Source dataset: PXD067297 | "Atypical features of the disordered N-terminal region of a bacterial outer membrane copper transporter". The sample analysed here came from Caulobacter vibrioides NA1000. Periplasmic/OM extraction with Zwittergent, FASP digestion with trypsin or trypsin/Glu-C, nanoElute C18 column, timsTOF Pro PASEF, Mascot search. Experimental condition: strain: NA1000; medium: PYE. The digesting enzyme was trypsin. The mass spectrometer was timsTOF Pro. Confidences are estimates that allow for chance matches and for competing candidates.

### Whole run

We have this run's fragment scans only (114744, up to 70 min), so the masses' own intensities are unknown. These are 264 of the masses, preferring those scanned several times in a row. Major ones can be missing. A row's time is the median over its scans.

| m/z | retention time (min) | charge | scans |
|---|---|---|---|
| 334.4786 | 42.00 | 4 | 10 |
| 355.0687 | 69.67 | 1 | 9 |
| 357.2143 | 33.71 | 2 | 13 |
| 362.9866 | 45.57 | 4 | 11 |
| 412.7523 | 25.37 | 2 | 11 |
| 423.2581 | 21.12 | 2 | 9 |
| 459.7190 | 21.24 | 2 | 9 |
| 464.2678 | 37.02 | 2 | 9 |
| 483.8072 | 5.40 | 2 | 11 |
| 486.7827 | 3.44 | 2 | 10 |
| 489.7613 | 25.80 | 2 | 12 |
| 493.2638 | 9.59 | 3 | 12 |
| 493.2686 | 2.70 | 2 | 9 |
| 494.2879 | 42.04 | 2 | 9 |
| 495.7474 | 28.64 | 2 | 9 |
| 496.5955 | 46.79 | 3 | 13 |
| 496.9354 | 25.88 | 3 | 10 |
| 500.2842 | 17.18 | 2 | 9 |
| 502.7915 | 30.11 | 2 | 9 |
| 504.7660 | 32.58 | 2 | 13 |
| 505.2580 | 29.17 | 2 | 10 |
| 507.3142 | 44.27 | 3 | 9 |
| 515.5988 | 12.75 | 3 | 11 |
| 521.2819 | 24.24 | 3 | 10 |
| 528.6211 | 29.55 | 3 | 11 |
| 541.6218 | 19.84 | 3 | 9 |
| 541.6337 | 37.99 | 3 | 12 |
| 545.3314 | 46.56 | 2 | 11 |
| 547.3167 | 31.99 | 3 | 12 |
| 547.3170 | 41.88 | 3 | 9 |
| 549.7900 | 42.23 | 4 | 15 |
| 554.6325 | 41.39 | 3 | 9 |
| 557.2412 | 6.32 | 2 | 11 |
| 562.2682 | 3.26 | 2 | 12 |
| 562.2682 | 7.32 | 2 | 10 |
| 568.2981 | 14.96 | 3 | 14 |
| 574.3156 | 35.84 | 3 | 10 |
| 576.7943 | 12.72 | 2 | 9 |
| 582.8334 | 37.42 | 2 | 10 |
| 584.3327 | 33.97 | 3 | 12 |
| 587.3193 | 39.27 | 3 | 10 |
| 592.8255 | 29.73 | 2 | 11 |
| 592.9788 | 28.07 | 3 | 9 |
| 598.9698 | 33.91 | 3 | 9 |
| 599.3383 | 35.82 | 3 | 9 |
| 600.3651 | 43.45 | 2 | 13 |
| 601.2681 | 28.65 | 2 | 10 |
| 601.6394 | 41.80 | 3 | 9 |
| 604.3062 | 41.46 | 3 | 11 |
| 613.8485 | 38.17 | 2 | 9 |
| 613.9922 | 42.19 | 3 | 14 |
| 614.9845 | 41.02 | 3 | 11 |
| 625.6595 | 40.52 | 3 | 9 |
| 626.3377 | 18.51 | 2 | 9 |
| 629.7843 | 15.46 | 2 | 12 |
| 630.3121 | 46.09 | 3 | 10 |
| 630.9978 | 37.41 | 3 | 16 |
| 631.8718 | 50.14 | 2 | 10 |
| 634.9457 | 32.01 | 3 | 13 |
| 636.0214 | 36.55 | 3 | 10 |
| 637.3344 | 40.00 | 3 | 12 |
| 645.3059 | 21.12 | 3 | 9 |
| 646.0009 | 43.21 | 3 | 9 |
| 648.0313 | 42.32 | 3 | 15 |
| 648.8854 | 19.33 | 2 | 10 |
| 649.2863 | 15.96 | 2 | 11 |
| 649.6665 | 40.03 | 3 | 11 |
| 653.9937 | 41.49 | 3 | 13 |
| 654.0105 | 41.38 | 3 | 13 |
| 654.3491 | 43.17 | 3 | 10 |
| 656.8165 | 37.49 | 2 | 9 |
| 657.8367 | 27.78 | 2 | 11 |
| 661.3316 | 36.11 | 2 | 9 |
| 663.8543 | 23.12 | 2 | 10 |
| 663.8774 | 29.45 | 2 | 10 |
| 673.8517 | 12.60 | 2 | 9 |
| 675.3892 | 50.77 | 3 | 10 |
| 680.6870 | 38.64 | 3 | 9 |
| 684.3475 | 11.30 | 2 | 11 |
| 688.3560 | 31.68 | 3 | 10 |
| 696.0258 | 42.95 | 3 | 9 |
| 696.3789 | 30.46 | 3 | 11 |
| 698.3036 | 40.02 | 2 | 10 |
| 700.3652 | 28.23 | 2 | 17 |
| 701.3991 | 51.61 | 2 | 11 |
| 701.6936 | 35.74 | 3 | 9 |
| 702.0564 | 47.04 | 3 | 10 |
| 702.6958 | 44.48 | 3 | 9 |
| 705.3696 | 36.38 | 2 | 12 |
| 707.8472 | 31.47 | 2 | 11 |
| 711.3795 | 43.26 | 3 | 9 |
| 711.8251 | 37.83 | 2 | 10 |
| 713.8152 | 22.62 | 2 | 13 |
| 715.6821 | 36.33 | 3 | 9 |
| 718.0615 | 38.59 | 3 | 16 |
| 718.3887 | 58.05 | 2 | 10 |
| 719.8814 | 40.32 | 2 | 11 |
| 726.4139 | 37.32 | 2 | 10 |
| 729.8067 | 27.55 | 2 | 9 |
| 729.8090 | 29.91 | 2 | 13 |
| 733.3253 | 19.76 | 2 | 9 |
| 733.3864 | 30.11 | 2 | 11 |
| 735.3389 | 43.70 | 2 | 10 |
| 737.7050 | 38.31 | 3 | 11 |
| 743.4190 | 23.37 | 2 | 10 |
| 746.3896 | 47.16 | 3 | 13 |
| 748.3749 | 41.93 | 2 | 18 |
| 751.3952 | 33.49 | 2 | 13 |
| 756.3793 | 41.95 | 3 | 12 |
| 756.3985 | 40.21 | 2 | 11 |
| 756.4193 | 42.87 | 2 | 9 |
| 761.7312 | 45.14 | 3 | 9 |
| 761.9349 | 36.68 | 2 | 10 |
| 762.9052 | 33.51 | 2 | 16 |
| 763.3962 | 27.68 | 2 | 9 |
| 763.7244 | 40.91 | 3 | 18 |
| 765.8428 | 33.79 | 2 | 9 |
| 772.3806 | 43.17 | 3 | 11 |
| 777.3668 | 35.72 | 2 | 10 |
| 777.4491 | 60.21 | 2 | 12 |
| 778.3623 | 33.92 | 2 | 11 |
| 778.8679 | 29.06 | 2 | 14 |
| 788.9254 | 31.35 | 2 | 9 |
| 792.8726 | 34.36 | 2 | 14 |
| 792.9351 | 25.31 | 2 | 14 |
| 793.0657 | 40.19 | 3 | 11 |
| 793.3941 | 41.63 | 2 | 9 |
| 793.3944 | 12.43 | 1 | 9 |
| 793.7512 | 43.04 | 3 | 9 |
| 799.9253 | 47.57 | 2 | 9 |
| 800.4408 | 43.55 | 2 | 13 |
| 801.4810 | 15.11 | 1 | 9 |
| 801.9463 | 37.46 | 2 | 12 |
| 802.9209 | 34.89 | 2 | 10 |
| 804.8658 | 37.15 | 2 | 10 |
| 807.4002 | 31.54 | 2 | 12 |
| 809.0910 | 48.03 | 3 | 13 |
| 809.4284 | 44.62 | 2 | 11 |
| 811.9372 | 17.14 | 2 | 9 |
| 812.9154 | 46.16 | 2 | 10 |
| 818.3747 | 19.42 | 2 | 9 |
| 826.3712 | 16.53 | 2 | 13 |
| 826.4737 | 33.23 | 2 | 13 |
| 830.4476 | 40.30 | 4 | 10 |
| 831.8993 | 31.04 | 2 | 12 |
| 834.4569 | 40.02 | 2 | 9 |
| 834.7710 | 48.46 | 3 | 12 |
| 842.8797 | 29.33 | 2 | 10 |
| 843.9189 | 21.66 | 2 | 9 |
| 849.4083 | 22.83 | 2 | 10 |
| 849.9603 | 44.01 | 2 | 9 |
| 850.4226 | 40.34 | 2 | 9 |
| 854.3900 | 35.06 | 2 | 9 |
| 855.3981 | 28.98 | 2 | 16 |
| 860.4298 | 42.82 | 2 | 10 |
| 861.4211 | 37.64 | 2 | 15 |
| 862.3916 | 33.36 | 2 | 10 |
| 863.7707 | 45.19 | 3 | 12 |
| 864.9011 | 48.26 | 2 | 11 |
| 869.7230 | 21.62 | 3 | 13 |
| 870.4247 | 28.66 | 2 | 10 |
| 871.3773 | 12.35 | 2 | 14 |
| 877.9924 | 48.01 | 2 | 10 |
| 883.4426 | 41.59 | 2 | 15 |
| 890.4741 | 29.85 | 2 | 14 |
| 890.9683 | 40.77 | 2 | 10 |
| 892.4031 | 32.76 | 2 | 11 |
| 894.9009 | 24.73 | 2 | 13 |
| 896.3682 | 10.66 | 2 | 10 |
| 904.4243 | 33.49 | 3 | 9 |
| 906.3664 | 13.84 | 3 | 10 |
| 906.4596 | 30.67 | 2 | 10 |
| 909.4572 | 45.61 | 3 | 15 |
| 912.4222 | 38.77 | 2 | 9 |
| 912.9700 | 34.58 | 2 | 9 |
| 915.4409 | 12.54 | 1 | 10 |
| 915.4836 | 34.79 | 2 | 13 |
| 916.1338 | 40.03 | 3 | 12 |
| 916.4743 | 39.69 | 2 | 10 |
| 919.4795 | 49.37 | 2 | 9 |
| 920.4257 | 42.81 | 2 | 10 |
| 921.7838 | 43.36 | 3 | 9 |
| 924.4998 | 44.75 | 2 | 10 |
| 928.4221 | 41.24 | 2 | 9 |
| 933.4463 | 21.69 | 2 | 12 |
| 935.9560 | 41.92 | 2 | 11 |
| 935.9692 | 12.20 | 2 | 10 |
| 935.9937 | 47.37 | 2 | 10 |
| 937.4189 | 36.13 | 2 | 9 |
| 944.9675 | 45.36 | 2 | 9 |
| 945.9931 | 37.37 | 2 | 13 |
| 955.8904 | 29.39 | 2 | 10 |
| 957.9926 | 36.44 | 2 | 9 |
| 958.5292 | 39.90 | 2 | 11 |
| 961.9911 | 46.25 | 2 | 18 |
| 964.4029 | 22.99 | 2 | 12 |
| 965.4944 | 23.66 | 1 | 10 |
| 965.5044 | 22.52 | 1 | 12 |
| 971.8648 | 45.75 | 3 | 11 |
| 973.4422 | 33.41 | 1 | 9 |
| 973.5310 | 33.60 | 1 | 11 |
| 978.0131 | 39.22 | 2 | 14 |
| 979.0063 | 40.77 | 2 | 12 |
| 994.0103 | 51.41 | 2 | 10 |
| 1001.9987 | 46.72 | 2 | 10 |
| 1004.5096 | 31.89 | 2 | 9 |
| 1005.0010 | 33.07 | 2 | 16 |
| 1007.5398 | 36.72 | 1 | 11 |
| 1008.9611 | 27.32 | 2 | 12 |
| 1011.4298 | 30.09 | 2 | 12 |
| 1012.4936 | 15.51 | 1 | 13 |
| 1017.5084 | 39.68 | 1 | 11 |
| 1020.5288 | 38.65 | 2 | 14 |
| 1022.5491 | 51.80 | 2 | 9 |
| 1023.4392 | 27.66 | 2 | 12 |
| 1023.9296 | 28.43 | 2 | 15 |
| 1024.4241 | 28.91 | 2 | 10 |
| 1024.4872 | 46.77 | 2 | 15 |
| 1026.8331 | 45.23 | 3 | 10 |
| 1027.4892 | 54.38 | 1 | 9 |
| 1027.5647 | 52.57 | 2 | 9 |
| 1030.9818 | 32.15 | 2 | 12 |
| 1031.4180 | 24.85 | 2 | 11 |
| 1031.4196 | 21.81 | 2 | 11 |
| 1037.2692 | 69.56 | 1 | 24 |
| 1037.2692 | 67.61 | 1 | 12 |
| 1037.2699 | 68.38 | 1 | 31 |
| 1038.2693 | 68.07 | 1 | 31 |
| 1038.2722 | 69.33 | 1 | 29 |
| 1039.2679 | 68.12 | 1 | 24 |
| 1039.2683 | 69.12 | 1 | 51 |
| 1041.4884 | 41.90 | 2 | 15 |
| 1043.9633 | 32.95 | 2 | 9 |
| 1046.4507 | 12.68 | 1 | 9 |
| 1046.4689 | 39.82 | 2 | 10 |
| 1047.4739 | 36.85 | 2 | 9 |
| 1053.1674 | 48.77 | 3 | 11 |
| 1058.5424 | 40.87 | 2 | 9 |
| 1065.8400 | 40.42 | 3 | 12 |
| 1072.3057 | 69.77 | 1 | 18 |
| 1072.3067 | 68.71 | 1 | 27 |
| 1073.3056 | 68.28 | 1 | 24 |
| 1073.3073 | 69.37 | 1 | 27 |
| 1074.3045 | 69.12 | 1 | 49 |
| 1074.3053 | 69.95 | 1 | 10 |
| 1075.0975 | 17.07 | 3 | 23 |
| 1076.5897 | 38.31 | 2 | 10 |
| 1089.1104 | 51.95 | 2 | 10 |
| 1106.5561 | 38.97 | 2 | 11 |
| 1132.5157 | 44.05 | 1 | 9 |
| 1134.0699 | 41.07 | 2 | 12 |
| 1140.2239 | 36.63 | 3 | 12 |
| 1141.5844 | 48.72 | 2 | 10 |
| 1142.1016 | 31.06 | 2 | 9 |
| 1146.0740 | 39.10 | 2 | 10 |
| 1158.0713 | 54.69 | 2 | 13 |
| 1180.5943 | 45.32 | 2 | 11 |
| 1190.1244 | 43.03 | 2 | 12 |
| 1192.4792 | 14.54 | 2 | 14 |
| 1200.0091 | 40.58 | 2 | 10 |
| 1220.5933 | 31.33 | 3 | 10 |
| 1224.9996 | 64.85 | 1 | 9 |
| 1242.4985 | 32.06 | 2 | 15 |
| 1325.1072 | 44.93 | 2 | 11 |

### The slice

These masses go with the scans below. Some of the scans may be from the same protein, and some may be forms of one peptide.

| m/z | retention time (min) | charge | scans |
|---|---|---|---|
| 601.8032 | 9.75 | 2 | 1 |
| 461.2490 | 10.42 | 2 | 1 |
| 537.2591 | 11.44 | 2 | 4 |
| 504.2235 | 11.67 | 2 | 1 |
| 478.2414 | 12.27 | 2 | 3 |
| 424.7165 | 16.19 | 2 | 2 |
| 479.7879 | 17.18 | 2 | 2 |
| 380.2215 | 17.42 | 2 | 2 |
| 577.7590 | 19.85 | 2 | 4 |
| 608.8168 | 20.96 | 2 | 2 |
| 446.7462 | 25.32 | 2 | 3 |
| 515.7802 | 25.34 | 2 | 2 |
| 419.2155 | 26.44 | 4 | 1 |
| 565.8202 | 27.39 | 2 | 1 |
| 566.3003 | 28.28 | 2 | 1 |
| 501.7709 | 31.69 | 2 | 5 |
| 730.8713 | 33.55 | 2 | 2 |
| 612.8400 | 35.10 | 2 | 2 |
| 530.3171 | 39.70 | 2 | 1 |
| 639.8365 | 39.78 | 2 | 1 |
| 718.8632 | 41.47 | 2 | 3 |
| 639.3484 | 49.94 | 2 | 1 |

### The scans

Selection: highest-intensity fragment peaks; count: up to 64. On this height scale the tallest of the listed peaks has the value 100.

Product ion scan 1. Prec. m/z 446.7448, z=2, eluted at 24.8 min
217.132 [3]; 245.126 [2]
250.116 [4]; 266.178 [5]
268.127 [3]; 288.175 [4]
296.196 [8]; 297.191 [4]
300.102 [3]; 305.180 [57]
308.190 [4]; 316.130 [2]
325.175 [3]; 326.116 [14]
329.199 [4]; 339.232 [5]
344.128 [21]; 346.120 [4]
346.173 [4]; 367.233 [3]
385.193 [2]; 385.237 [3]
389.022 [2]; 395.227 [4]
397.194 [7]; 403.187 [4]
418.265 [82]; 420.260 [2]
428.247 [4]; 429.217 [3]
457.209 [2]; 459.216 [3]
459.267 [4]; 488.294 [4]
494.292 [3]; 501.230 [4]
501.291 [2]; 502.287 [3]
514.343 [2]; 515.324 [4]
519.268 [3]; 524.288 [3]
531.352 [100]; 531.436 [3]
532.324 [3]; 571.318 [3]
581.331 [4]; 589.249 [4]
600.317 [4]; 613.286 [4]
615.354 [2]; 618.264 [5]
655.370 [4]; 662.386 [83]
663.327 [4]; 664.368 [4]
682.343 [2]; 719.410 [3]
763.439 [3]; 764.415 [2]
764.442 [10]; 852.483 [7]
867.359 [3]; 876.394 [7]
Explained peaks: y5 at 531.352, y6 at 662.386, y4 at 418.265, y3 at 305.180, b3-H2O at 344.128, y5++ at 266.178, y7 at 763.439, b4-H2O at 457.209
Sequence: ETMLISAK
Est. probability: 99%
Protein: Valine--tRNA ligase (valS, Q9A8N3)

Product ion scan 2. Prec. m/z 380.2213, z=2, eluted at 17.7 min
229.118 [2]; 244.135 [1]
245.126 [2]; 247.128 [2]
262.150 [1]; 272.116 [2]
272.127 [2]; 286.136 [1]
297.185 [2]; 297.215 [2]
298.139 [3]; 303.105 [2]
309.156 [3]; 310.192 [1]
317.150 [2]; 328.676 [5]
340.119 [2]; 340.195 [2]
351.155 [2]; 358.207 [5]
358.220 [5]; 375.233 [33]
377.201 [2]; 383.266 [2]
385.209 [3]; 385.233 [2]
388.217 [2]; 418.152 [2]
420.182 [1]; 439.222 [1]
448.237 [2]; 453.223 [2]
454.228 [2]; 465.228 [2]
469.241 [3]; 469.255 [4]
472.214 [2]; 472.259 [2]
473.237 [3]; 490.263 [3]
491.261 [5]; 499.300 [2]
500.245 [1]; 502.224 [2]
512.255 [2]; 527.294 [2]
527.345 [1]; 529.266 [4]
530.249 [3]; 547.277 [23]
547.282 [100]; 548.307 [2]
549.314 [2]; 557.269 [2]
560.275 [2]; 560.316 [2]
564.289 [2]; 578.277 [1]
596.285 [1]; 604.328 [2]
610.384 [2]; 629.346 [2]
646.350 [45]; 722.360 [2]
Explained peaks: -
Sequence: no reliable match

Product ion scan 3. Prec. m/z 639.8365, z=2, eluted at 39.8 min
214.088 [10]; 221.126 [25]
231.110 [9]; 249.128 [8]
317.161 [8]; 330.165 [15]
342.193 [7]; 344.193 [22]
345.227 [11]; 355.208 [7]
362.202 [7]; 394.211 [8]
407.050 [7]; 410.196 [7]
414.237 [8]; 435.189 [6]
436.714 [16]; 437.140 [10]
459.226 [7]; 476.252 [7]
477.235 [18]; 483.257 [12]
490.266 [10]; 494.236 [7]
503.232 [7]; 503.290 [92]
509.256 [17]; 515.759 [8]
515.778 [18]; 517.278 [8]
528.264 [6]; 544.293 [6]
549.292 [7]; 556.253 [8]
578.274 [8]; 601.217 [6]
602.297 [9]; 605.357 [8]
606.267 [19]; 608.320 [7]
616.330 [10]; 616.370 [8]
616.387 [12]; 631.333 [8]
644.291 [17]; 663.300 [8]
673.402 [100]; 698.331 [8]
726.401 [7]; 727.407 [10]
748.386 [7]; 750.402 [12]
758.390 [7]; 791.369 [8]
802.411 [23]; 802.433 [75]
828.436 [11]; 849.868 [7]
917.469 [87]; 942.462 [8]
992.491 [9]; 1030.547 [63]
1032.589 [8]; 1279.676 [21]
Explained peaks: y7 at 673.402, y5 at 503.290, y9 at 917.469, y8 at 802.433, y10 at 1030.547, a2 at 221.126, b3-H2O at 344.193, b5 at 606.267, y10++ at 515.778, b4 at 477.235, int TLD at 330.165, y3 at 345.227, b2-H2O at 231.110, y6 at 616.370, b6 at 663.300, b2 at 249.128, precursor-NH3++ at 631.333, b4-H2O at 459.226, b3 at 362.202
Sequence: FTLDEGLSAAVR
Est. probability: 99%
Protein: Valine--tRNA ligase (valS, Q9A8N3)

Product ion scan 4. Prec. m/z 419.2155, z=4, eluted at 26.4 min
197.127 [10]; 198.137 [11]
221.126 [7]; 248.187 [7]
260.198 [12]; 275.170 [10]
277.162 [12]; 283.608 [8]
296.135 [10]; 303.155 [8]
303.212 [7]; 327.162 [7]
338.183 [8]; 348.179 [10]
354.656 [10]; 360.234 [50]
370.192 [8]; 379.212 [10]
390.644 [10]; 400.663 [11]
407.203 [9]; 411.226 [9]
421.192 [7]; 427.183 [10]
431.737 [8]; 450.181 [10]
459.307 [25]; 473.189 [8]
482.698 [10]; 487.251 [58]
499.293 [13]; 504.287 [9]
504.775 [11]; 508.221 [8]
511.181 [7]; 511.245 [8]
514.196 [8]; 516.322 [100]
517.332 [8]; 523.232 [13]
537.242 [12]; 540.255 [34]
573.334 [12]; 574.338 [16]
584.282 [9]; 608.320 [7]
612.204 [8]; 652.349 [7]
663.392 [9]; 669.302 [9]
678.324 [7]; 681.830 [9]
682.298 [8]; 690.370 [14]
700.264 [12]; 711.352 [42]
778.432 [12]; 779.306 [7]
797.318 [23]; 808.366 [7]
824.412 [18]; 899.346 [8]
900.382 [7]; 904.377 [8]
Explained peaks: y5 at 516.322, y3 at 360.234, y4 at 459.307, y5-NH3 at 499.293, b2-H2O at 197.127, int TPAH at 407.203, y6 at 663.392, y12++ at 681.830, int PAHDFN at 682.298, y2 at 303.212
Sequence: ITPAHDFNDFGVGKR
Est. probability: 99%
Protein: Valine--tRNA ligase (valS, Q9A8N3)

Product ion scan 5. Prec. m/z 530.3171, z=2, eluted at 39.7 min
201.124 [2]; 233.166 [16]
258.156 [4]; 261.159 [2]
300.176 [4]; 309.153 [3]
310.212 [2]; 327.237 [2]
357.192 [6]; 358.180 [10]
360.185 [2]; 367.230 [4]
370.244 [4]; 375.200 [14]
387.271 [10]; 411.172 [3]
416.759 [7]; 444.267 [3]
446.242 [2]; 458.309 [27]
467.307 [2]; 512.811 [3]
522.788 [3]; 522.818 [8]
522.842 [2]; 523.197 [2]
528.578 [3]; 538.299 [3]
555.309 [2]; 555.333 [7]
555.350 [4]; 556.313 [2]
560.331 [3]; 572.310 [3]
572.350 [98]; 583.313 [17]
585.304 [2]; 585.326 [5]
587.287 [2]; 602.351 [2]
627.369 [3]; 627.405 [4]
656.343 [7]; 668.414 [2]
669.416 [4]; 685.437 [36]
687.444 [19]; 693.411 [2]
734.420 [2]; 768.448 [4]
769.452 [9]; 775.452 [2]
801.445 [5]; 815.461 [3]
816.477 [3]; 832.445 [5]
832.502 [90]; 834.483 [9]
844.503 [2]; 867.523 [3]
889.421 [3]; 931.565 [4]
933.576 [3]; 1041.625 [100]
Explained peaks: y5 at 572.350, y7 at 832.502, y6 at 685.437, y4 at 458.309, int FI-CO at 233.166, b3 at 375.200, b3-NH3 at 358.180, y3 at 387.271, y5-NH3 at 555.333, y7++ at 416.759, b6-NH3 at 656.343, b3-H2O at 357.192, b7-H2O at 768.448, y8 at 931.565, y3-NH3 at 370.244, int FI at 261.159, int FINA at 446.242, b5-NH3 at 585.304, y6-NH3 at 668.414
Sequence: QVFINALVR
Est. probability: 99%
Protein: Valine--tRNA ligase (valS, Q9A8N3)

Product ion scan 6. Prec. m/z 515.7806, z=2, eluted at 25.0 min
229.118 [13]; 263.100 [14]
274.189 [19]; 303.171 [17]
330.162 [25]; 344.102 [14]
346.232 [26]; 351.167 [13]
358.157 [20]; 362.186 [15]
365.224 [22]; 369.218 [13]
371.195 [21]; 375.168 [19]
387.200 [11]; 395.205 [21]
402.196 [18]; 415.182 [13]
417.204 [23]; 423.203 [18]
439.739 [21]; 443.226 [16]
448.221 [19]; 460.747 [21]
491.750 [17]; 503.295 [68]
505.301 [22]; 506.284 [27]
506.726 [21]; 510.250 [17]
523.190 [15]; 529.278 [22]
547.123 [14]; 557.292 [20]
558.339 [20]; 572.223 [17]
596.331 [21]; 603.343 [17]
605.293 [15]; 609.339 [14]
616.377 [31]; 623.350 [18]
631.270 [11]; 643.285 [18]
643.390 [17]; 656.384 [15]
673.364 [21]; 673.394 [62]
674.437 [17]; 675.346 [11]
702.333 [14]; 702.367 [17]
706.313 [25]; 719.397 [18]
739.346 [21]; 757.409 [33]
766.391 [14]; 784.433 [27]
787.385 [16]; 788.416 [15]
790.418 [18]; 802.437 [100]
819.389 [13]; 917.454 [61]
Relative to scan 3, this peptide measures about 248.11 Da lighter. Recurring here: scan 3's y5, y6, y7, y8 and y9. Moved by the same mass: that scan's b4 to 229.118 (b2 here), b5 to 358.157 (b3 here), b6 to 415.182 (b4 here).
Explained peaks: y8 at 802.437, y5 at 503.295, y7 at 673.394, y9 at 917.454, y6 at 616.377, y8-H2O at 784.433, a3 at 330.162, b3 at 358.157, y2 at 274.189, b5-H2O at 510.250, y7-NH3 at 656.384, b2 at 229.118, b4 at 415.182
Sequence: LDEGLSAAVR
Est. probability: 99%
Protein: Valine--tRNA ligase (valS, Q9A8N3)

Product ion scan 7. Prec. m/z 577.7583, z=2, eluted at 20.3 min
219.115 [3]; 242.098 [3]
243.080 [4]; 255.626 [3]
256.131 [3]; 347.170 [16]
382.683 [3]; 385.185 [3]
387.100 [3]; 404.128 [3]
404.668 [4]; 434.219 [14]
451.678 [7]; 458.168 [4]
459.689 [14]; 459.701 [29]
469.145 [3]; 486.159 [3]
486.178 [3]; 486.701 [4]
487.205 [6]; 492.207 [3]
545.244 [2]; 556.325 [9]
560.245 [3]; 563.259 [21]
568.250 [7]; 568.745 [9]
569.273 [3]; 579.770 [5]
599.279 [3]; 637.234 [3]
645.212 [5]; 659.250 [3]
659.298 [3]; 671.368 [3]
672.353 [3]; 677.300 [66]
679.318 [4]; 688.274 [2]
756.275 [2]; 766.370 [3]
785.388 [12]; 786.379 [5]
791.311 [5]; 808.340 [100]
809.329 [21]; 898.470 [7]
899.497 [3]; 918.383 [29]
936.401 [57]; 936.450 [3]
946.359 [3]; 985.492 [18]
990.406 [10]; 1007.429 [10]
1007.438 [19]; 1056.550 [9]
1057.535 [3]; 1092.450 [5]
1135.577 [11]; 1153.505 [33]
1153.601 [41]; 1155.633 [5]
Explained peaks: y6 at 808.340, y5 at 677.300, y7 at 936.401, y7-H2O at 918.383, y7-H2O++ at 459.701, y4 at 563.259, y8 at 1007.438, b3 at 347.170, y3 at 434.219, y8-NH3 at 990.406, precursor-H2O++ at 568.745, y6-NH3 at 791.311, y6++ at 404.668, b2 at 219.115, y5-H2O at 659.298, y4-H2O at 545.244
Sequence: FAQMNEC(cam)VR
Est. probability: 99%
Protein: Valine--tRNA ligase (valS, Q9A8N3)

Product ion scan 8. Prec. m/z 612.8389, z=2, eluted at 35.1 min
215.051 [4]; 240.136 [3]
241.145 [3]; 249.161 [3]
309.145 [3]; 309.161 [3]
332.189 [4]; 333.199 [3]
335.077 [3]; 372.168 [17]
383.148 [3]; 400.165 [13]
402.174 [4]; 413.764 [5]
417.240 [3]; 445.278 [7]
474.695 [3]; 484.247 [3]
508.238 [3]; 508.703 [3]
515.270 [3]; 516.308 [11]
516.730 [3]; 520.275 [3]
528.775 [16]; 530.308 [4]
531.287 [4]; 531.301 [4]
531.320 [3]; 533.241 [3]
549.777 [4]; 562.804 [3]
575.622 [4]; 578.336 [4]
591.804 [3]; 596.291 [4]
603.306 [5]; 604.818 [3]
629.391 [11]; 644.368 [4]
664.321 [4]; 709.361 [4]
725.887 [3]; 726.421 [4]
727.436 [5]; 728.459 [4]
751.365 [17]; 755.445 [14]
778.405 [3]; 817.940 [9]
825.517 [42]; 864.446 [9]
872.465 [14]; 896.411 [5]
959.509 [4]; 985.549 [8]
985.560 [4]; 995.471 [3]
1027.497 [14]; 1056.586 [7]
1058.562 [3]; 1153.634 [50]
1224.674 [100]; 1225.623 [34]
Explained peaks: precursor at 1224.674, y12 at 1153.634, y9 at 825.517, a4 at 372.168, b4 at 400.165, y7 at 629.391, y6 at 516.308, y10 at 985.549, y5 at 445.278, y11 at 1056.586, b7 at 709.361, y4 at 332.189, b6 at 596.291, y8 at 728.459, y11-NH3++ at 520.275, b3 at 240.136
Sequence: APAC(cam)PVLAIAGGK
Est. probability: 99%
Protein: Esterase lipase family protein (CCNA_03555, A0A0H3CDN8)

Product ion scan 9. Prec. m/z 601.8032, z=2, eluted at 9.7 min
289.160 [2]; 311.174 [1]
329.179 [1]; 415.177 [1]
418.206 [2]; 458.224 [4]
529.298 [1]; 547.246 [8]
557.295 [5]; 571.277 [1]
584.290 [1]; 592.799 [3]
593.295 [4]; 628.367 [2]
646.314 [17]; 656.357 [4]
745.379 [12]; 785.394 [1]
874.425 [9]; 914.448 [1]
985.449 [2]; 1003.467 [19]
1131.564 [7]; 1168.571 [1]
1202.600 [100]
Explained peaks: precursor at 1202.600, y8 at 1003.467, y5 at 646.314, y6 at 745.379, y7 at 874.425, y4 at 547.246, y9 at 1131.564, b5 at 557.295, precursor-NH3++ at 593.295, b4 at 458.224, b6 at 656.357, precursor-H2O++ at 592.799, y8-H2O at 985.449, y3 at 418.206, y2 at 289.160, a6 at 628.367, a5 at 529.298, b3 at 329.179, b7 at 785.394, b3-H2O at 311.174, b8 at 914.448
Sequence: AKEEVVEENR
Est. probability: 99%
Protein: Valine--tRNA ligase (valS, Q9A8N3)

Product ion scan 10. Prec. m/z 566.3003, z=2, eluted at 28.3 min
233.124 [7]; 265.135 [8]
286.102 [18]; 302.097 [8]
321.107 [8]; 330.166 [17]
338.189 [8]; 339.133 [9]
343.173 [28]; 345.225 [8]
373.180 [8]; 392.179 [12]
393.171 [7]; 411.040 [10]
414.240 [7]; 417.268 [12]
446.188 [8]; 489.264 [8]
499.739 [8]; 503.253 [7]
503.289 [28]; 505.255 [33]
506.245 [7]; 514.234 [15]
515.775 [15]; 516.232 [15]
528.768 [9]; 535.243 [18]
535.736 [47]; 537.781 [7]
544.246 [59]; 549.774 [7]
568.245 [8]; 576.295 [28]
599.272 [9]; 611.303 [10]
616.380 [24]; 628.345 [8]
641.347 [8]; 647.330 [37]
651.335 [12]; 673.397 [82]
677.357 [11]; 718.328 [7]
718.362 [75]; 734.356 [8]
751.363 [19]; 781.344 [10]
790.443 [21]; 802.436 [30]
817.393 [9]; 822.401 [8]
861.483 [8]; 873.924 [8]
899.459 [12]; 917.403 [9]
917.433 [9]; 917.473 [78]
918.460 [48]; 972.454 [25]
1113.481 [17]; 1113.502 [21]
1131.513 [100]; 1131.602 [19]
Against scan 6, the neutral mass is about 101.04 Da heavier. Shared peaks include that scan's y5, y6, y7, y8 and y9. Moved by the same mass: that scan's b2 to 330.166 (b3 here), b4 to 516.232 (b5 here).
Explained peaks: y7 at 673.397, y9 at 917.473, y8 at 802.436, y5 at 503.289, y6 at 616.380, precursor at 1131.602, b3 at 330.166, b5 at 516.232, y10++ at 515.775, y9-H2O at 899.459, b6-H2O at 611.303, y3 at 345.225, int DEG at 302.097
Sequence: TLDEGLSAAVR
Est. probability: 99%
Protein: Valine--tRNA ligase (valS, Q9A8N3)

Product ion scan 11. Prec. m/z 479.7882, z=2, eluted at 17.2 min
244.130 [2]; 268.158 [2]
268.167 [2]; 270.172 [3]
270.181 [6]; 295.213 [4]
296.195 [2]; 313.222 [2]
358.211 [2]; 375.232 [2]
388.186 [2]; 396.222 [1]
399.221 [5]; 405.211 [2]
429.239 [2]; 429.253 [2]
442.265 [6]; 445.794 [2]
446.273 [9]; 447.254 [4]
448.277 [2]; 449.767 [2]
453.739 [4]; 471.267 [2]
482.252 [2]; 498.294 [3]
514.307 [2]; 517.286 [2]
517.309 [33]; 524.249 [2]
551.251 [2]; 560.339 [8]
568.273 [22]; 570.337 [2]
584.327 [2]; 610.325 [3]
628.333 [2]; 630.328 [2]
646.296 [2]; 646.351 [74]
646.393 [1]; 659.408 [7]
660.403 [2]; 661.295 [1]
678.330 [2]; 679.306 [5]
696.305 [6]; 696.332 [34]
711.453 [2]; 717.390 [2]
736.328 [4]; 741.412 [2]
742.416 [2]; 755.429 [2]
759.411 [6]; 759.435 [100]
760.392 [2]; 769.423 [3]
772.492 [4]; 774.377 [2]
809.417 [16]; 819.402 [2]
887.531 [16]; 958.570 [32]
Explained peaks: y7 at 759.435, y6 at 646.351, y5 at 517.309, precursor at 958.570, y8 at 887.531, y4 at 446.273, b4 at 442.265, b3-H2O at 295.213, y3 at 375.232, y6-H2O at 628.333, y3-NH3 at 358.211, b3-NH3 at 296.195, b3 at 313.222, y7-NH3 at 742.416
Sequence: AKLEAALSR
Est. probability: 99%
Protein: Valine--tRNA ligase (valS, Q9A8N3)

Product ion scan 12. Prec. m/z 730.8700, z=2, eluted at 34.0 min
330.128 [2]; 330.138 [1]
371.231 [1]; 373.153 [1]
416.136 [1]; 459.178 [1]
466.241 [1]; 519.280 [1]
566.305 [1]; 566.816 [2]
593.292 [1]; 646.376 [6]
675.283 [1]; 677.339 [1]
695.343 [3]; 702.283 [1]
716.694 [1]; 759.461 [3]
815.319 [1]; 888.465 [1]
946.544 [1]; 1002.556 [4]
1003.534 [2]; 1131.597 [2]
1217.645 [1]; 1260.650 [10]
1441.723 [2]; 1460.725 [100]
Explained peaks: precursor at 1460.725, y10 at 1260.650, y5 at 646.376, y8 at 1002.556, y11++ at 695.343, y6 at 759.461, y9 at 1131.597, b3 at 330.128, b4 at 459.178, int EGW at 373.153, y9++ at 566.305, y3-H2O at 371.231, b10++ at 593.292, b6 at 702.283
Sequence: AEEEGWLKEIEK
Est. probability: 99%
Protein: Valine--tRNA ligase (valS, Q9A8N3)

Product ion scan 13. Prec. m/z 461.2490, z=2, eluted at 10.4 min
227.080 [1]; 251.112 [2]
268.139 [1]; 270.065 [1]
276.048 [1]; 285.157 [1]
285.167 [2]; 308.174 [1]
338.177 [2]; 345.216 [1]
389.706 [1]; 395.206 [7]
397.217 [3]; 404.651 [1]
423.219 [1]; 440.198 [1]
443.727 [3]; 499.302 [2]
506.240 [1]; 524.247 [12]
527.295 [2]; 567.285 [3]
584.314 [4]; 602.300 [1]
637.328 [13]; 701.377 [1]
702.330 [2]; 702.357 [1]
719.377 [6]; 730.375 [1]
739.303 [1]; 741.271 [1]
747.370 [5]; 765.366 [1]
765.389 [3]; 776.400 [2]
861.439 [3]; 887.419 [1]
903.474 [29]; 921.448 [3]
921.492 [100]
Explained peaks: precursor at 921.492, y5 at 637.328, y4 at 524.247, y3 at 395.206, a6 at 719.377, b6 at 747.370, b5 at 584.314, b5-NH3 at 567.285, y6++ at 397.217, b4 at 527.295, y2 at 338.177, b2 at 285.167, y6-NH3 at 776.400, b2-NH3 at 268.139, y4-H2O at 506.240
Sequence: QRIEGYR
Est. probability: 99%
Protein: Valine--tRNA ligase (valS, Q9A8N3)

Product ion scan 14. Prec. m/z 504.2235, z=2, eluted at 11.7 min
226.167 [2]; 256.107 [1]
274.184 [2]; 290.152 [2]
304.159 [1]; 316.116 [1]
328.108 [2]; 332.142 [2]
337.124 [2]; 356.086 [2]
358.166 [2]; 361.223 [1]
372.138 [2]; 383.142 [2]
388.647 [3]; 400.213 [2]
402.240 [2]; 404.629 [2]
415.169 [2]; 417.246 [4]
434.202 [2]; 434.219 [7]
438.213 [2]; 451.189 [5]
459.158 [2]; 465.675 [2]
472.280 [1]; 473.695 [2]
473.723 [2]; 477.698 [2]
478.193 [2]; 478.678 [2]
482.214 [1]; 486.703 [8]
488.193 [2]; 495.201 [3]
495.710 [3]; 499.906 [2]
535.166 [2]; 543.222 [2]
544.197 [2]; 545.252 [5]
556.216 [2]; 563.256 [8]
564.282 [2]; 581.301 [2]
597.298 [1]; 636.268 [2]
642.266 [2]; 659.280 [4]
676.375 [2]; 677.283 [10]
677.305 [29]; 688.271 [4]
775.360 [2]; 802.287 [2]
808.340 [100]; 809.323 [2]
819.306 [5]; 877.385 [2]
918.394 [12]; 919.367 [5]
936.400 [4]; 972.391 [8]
Relative to scan 7, this peptide measures about 147.07 Da lighter. Shared peaks include scan 7's y3, y4, y5, y6 and y7.
Explained peaks: y6 at 808.340, y5 at 677.305, y7-H2O at 918.394, y4 at 563.256, y3 at 434.219, y7-NH3 at 919.367, y4-H2O at 545.252, y7 at 936.400, y5-H2O at 659.280, precursor-NH3++ at 495.710, b5-H2O at 556.216, y2 at 274.184
Sequence: AQMNEC(cam)VR
Est. probability: 99%
Protein: Valine--tRNA ligase (valS, Q9A8N3)

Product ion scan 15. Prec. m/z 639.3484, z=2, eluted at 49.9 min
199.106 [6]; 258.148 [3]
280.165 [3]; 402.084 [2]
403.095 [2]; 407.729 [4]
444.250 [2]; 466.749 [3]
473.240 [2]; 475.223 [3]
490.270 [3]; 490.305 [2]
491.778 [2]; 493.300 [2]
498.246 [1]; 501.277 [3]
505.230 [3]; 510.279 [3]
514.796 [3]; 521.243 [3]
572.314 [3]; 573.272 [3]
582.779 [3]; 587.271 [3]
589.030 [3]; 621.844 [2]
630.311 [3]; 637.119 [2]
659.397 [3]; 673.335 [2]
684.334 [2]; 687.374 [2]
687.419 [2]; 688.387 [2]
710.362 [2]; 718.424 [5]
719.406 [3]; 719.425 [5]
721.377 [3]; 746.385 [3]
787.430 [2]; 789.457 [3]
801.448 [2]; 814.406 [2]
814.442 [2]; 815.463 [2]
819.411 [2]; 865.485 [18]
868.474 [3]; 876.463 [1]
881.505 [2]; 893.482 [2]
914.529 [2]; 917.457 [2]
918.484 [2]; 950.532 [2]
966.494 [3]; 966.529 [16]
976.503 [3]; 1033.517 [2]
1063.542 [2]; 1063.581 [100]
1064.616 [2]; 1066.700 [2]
Explained peaks: y9 at 1063.581, y7 at 865.485, y8 at 966.529, int PT at 199.106, int PTFEVL at 687.374, int EVLM at 473.240, y4 at 490.305
Sequence: DVPTFEVLMVK
Est. probability: 90%
Protein: Hydrolase, nudix family (CCNA_02407, A0A0H3CAK3)

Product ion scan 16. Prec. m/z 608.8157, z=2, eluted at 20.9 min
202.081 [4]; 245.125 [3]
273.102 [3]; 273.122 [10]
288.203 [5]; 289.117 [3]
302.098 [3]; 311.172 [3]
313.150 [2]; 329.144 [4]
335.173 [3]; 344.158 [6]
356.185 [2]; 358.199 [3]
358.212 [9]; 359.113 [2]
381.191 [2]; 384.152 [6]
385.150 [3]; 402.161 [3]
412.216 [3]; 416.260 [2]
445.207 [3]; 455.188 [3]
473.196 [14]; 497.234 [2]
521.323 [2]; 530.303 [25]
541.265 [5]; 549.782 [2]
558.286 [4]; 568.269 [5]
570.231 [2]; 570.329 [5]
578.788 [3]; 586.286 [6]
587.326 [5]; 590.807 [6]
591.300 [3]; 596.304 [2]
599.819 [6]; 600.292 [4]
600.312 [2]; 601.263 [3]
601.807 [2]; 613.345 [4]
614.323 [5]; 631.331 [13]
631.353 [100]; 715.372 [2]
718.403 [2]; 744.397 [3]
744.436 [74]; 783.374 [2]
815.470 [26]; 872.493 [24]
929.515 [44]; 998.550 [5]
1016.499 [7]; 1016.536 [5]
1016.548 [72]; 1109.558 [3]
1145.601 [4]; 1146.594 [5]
Explained peaks: y5 at 631.353, y6 at 744.436, y10 at 1016.548, y9 at 929.515, y7 at 815.470, y4 at 530.303, y8 at 872.493, b6 at 473.196, precursor-H2O++ at 599.819, b7 at 586.286, int TNQ at 344.158, b5-H2O at 384.152, b7-H2O at 568.269, y5-NH3 at 614.323, y10-H2O at 998.550, y2 at 288.203, y11 isotope at 1146.594, int SGG at 202.081, a7 at 558.286, y11 at 1145.601, y5-H2O at 613.345, b6-H2O at 455.188, b5 at 402.161, a6 at 445.207, y3 at 416.260, precursor-NH3++ at 600.312
Sequence: AESGGAITNQLR
Est. probability: 99%
Protein: Valine--tRNA ligase (valS, Q9A8N3)

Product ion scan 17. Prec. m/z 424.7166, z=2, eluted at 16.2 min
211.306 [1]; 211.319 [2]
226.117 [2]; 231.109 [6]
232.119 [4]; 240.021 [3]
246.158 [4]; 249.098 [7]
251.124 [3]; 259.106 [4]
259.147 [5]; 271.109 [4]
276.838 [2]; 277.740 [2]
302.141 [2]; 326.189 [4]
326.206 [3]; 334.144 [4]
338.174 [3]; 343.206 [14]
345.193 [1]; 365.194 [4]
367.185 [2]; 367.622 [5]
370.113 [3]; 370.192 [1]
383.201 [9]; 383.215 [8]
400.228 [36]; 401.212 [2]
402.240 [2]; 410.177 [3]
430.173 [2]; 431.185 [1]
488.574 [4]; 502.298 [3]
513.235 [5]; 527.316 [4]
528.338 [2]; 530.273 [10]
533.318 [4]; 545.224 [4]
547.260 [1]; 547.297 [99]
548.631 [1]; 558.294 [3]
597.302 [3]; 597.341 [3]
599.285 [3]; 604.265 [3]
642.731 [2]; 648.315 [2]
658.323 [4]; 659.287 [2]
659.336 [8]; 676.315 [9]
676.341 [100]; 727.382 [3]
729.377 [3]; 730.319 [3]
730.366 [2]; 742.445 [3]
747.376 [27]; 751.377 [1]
Explained peaks: y6 at 676.341, y5 at 547.297, y4 at 400.228, y7 at 747.376, y3 at 343.206, y5-NH3 at 530.273, y4-NH3 at 383.201, y2 at 246.158, y6-H2O at 658.323, y7-H2O at 729.377, int GPA at 226.117, b4-H2O at 431.185
Sequence: TAEFGPAR
Est. probability: 99%
Protein: Valine--tRNA ligase (valS, Q9A8N3)

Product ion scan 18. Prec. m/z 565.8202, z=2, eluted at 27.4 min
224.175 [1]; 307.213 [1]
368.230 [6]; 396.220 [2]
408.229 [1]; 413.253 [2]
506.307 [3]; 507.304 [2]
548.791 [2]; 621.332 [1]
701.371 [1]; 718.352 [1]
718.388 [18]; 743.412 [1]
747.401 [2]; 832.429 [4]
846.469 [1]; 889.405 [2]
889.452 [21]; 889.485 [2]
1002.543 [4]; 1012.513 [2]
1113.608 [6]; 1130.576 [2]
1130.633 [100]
Explained peaks: precursor at 1130.633, y8 at 889.452, y6 at 718.388, y9 at 1002.543, y7 at 832.429, y4 at 506.307, b4-NH3 at 396.220, b4 at 413.253, b2-H2O at 224.175, y5 at 621.332
Sequence: KLGNPDFLAR
Est. probability: 99%
Protein: Valine--tRNA ligase (valS, Q9A8N3)

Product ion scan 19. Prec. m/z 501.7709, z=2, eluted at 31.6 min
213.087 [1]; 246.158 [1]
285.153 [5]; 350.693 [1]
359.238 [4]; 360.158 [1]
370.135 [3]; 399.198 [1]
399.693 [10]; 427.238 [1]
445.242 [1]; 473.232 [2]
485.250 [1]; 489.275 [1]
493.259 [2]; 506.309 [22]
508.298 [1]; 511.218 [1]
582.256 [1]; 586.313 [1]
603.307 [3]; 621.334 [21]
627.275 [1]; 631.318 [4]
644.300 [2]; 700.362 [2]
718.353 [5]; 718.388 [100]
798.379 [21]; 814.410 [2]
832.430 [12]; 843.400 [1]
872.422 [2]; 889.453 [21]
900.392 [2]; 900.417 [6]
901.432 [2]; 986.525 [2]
Relative to scan 18, this peptide measures about 128.10 Da lighter. The peaks in common include scan 18's y4, y5, y6, y7 and y8. Shifted by that mass: scan 18's b4 to 285.153 (b3 here).
Explained peaks: y6 at 718.388, y4 at 506.309, y5 at 621.334, y8 at 889.453, y7 at 832.430, b3 at 285.153, y3 at 359.238, y7-H2O at 814.410, y8-NH3 at 872.422, precursor-NH3++ at 493.259, b6 at 644.300, y6-H2O++ at 350.693, int PD at 213.087, y4-NH3 at 489.275, b6-NH3 at 627.275, y2 at 246.158
Sequence: LGNPDFLAR
Est. probability: 99%
Protein: Valine--tRNA ligase (valS, Q9A8N3)

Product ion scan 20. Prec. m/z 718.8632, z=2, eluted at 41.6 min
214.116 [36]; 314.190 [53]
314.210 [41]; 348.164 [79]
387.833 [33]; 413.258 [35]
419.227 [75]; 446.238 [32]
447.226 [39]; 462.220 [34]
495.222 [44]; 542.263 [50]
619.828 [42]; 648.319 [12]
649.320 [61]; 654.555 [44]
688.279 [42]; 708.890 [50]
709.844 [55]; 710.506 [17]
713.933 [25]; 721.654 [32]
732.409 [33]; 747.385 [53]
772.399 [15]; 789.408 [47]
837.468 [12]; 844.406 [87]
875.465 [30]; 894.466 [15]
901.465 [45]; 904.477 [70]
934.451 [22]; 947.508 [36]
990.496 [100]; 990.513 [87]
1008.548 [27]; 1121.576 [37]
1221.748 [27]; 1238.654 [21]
Explained peaks: y7 at 990.496, a4 at 419.227, y5 at 747.385, b7 at 789.408, b4 at 447.226, y6 at 875.465, b7-NH3 at 772.399, y4 at 648.319
Sequence: EAFVDKVWEWK
Est. probability: 90%
Protein: Valine--tRNA ligase (valS, Q9A8N3)

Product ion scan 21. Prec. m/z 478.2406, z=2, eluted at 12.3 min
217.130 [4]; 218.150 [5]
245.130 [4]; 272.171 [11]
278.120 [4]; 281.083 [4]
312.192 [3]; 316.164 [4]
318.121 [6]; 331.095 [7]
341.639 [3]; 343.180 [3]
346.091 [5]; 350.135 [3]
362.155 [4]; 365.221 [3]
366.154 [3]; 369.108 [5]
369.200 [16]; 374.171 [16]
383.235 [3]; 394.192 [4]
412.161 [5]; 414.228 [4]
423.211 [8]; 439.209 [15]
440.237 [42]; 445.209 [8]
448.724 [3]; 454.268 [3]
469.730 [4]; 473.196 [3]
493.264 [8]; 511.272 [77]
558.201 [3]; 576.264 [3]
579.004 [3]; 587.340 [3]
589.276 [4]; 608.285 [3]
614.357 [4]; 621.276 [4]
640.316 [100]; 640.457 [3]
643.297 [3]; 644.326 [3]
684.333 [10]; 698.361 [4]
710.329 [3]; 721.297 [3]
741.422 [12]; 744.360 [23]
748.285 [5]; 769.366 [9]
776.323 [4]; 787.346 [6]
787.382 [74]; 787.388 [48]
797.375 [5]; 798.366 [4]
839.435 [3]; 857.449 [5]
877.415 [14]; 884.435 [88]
Explained peaks: y6 at 640.316, y8 at 884.435, y5 at 511.272, y7 at 787.382, y4 at 440.237, int PFE at 374.171, y3 at 369.200, y7-H2O at 769.366, b4 at 445.209, y4-NH3 at 423.211, y7++ at 394.192, b3 at 316.164, precursor-NH3++ at 469.730
Sequence: APFEAAGHR
Est. probability: 99%
Protein: Esterase lipase family protein (CCNA_03555, A0A0H3CDN8)

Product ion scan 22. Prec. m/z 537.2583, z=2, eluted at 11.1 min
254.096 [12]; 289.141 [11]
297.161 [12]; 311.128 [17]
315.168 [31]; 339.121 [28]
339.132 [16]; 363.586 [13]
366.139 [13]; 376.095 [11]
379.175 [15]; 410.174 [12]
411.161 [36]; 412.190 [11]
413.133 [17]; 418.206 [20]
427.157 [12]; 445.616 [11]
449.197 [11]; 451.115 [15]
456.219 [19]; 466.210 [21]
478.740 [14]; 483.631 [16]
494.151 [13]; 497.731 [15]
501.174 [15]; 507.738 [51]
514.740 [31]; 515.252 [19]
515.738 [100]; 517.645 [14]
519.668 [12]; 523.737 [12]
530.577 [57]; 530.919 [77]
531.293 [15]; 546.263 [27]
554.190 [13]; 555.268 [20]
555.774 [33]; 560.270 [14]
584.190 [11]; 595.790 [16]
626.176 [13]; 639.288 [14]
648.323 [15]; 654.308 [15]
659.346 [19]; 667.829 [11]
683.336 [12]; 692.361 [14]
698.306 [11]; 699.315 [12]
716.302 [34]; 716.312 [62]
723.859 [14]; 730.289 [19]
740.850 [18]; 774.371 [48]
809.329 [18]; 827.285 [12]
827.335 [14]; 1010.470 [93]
Explained peaks: -
Sequence: no peptide assigned

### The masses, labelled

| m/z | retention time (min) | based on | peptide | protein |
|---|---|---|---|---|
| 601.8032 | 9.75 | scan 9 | AKEEVVEENR | valS |
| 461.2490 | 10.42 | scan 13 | QRIEGYR | valS |
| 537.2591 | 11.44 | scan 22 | no label | - |
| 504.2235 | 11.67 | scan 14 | AQMNEC(cam)VR | valS |
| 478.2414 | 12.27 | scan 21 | APFEAAGHR | Esterase lipase family protein (A0A0H3CDN8) |
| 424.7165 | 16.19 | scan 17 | TAEFGPAR | valS |
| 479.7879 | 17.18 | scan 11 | AKLEAALSR | valS |
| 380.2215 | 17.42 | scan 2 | no label | - |
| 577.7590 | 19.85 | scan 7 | FAQMNEC(cam)VR | valS |
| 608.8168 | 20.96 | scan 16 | AESGGAITNQLR | valS |
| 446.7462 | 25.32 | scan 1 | ETMLISAK | valS |
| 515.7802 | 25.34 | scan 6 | LDEGLSAAVR | valS |
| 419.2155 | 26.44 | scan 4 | ITPAHDFNDFGVGKR | valS |
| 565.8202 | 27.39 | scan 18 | KLGNPDFLAR | valS |
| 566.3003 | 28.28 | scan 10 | TLDEGLSAAVR | valS |
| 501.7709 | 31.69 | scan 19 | LGNPDFLAR | valS |
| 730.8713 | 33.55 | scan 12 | AEEEGWLKEIEK | valS |
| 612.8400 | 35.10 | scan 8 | APAC(cam)PVLAIAGGK | Esterase lipase family protein (A0A0H3CDN8) |
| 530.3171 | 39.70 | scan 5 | QVFINALVR | valS |
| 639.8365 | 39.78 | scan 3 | FTLDEGLSAAVR | valS |
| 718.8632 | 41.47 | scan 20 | EAFVDKVWEWK | valS |
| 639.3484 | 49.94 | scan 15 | DVPTFEVLMVK | Hydrolase, nudix family (A0A0H3CAK3) |

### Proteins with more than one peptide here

- Scans 1, 3, 4, 5, 6, 7, 9, 10, 11, 12, 13, 14, 16, 17, 18, 19 and 20: 17 peptides of Valine--tRNA ligase (valS, Q9A8N3). These scans cover residues 109-131, 144-155, 293-307, 346-357, 534-542, 590-596, 608-616, 721-736, 863-882 and 893-901 of its 906 residues.
- Scans 8 and 21: 2 peptides of Esterase lipase family protein (CCNA_03555, A0A0H3CDN8). These scans cover residues 23-31 and 182-194 of its 249 residues.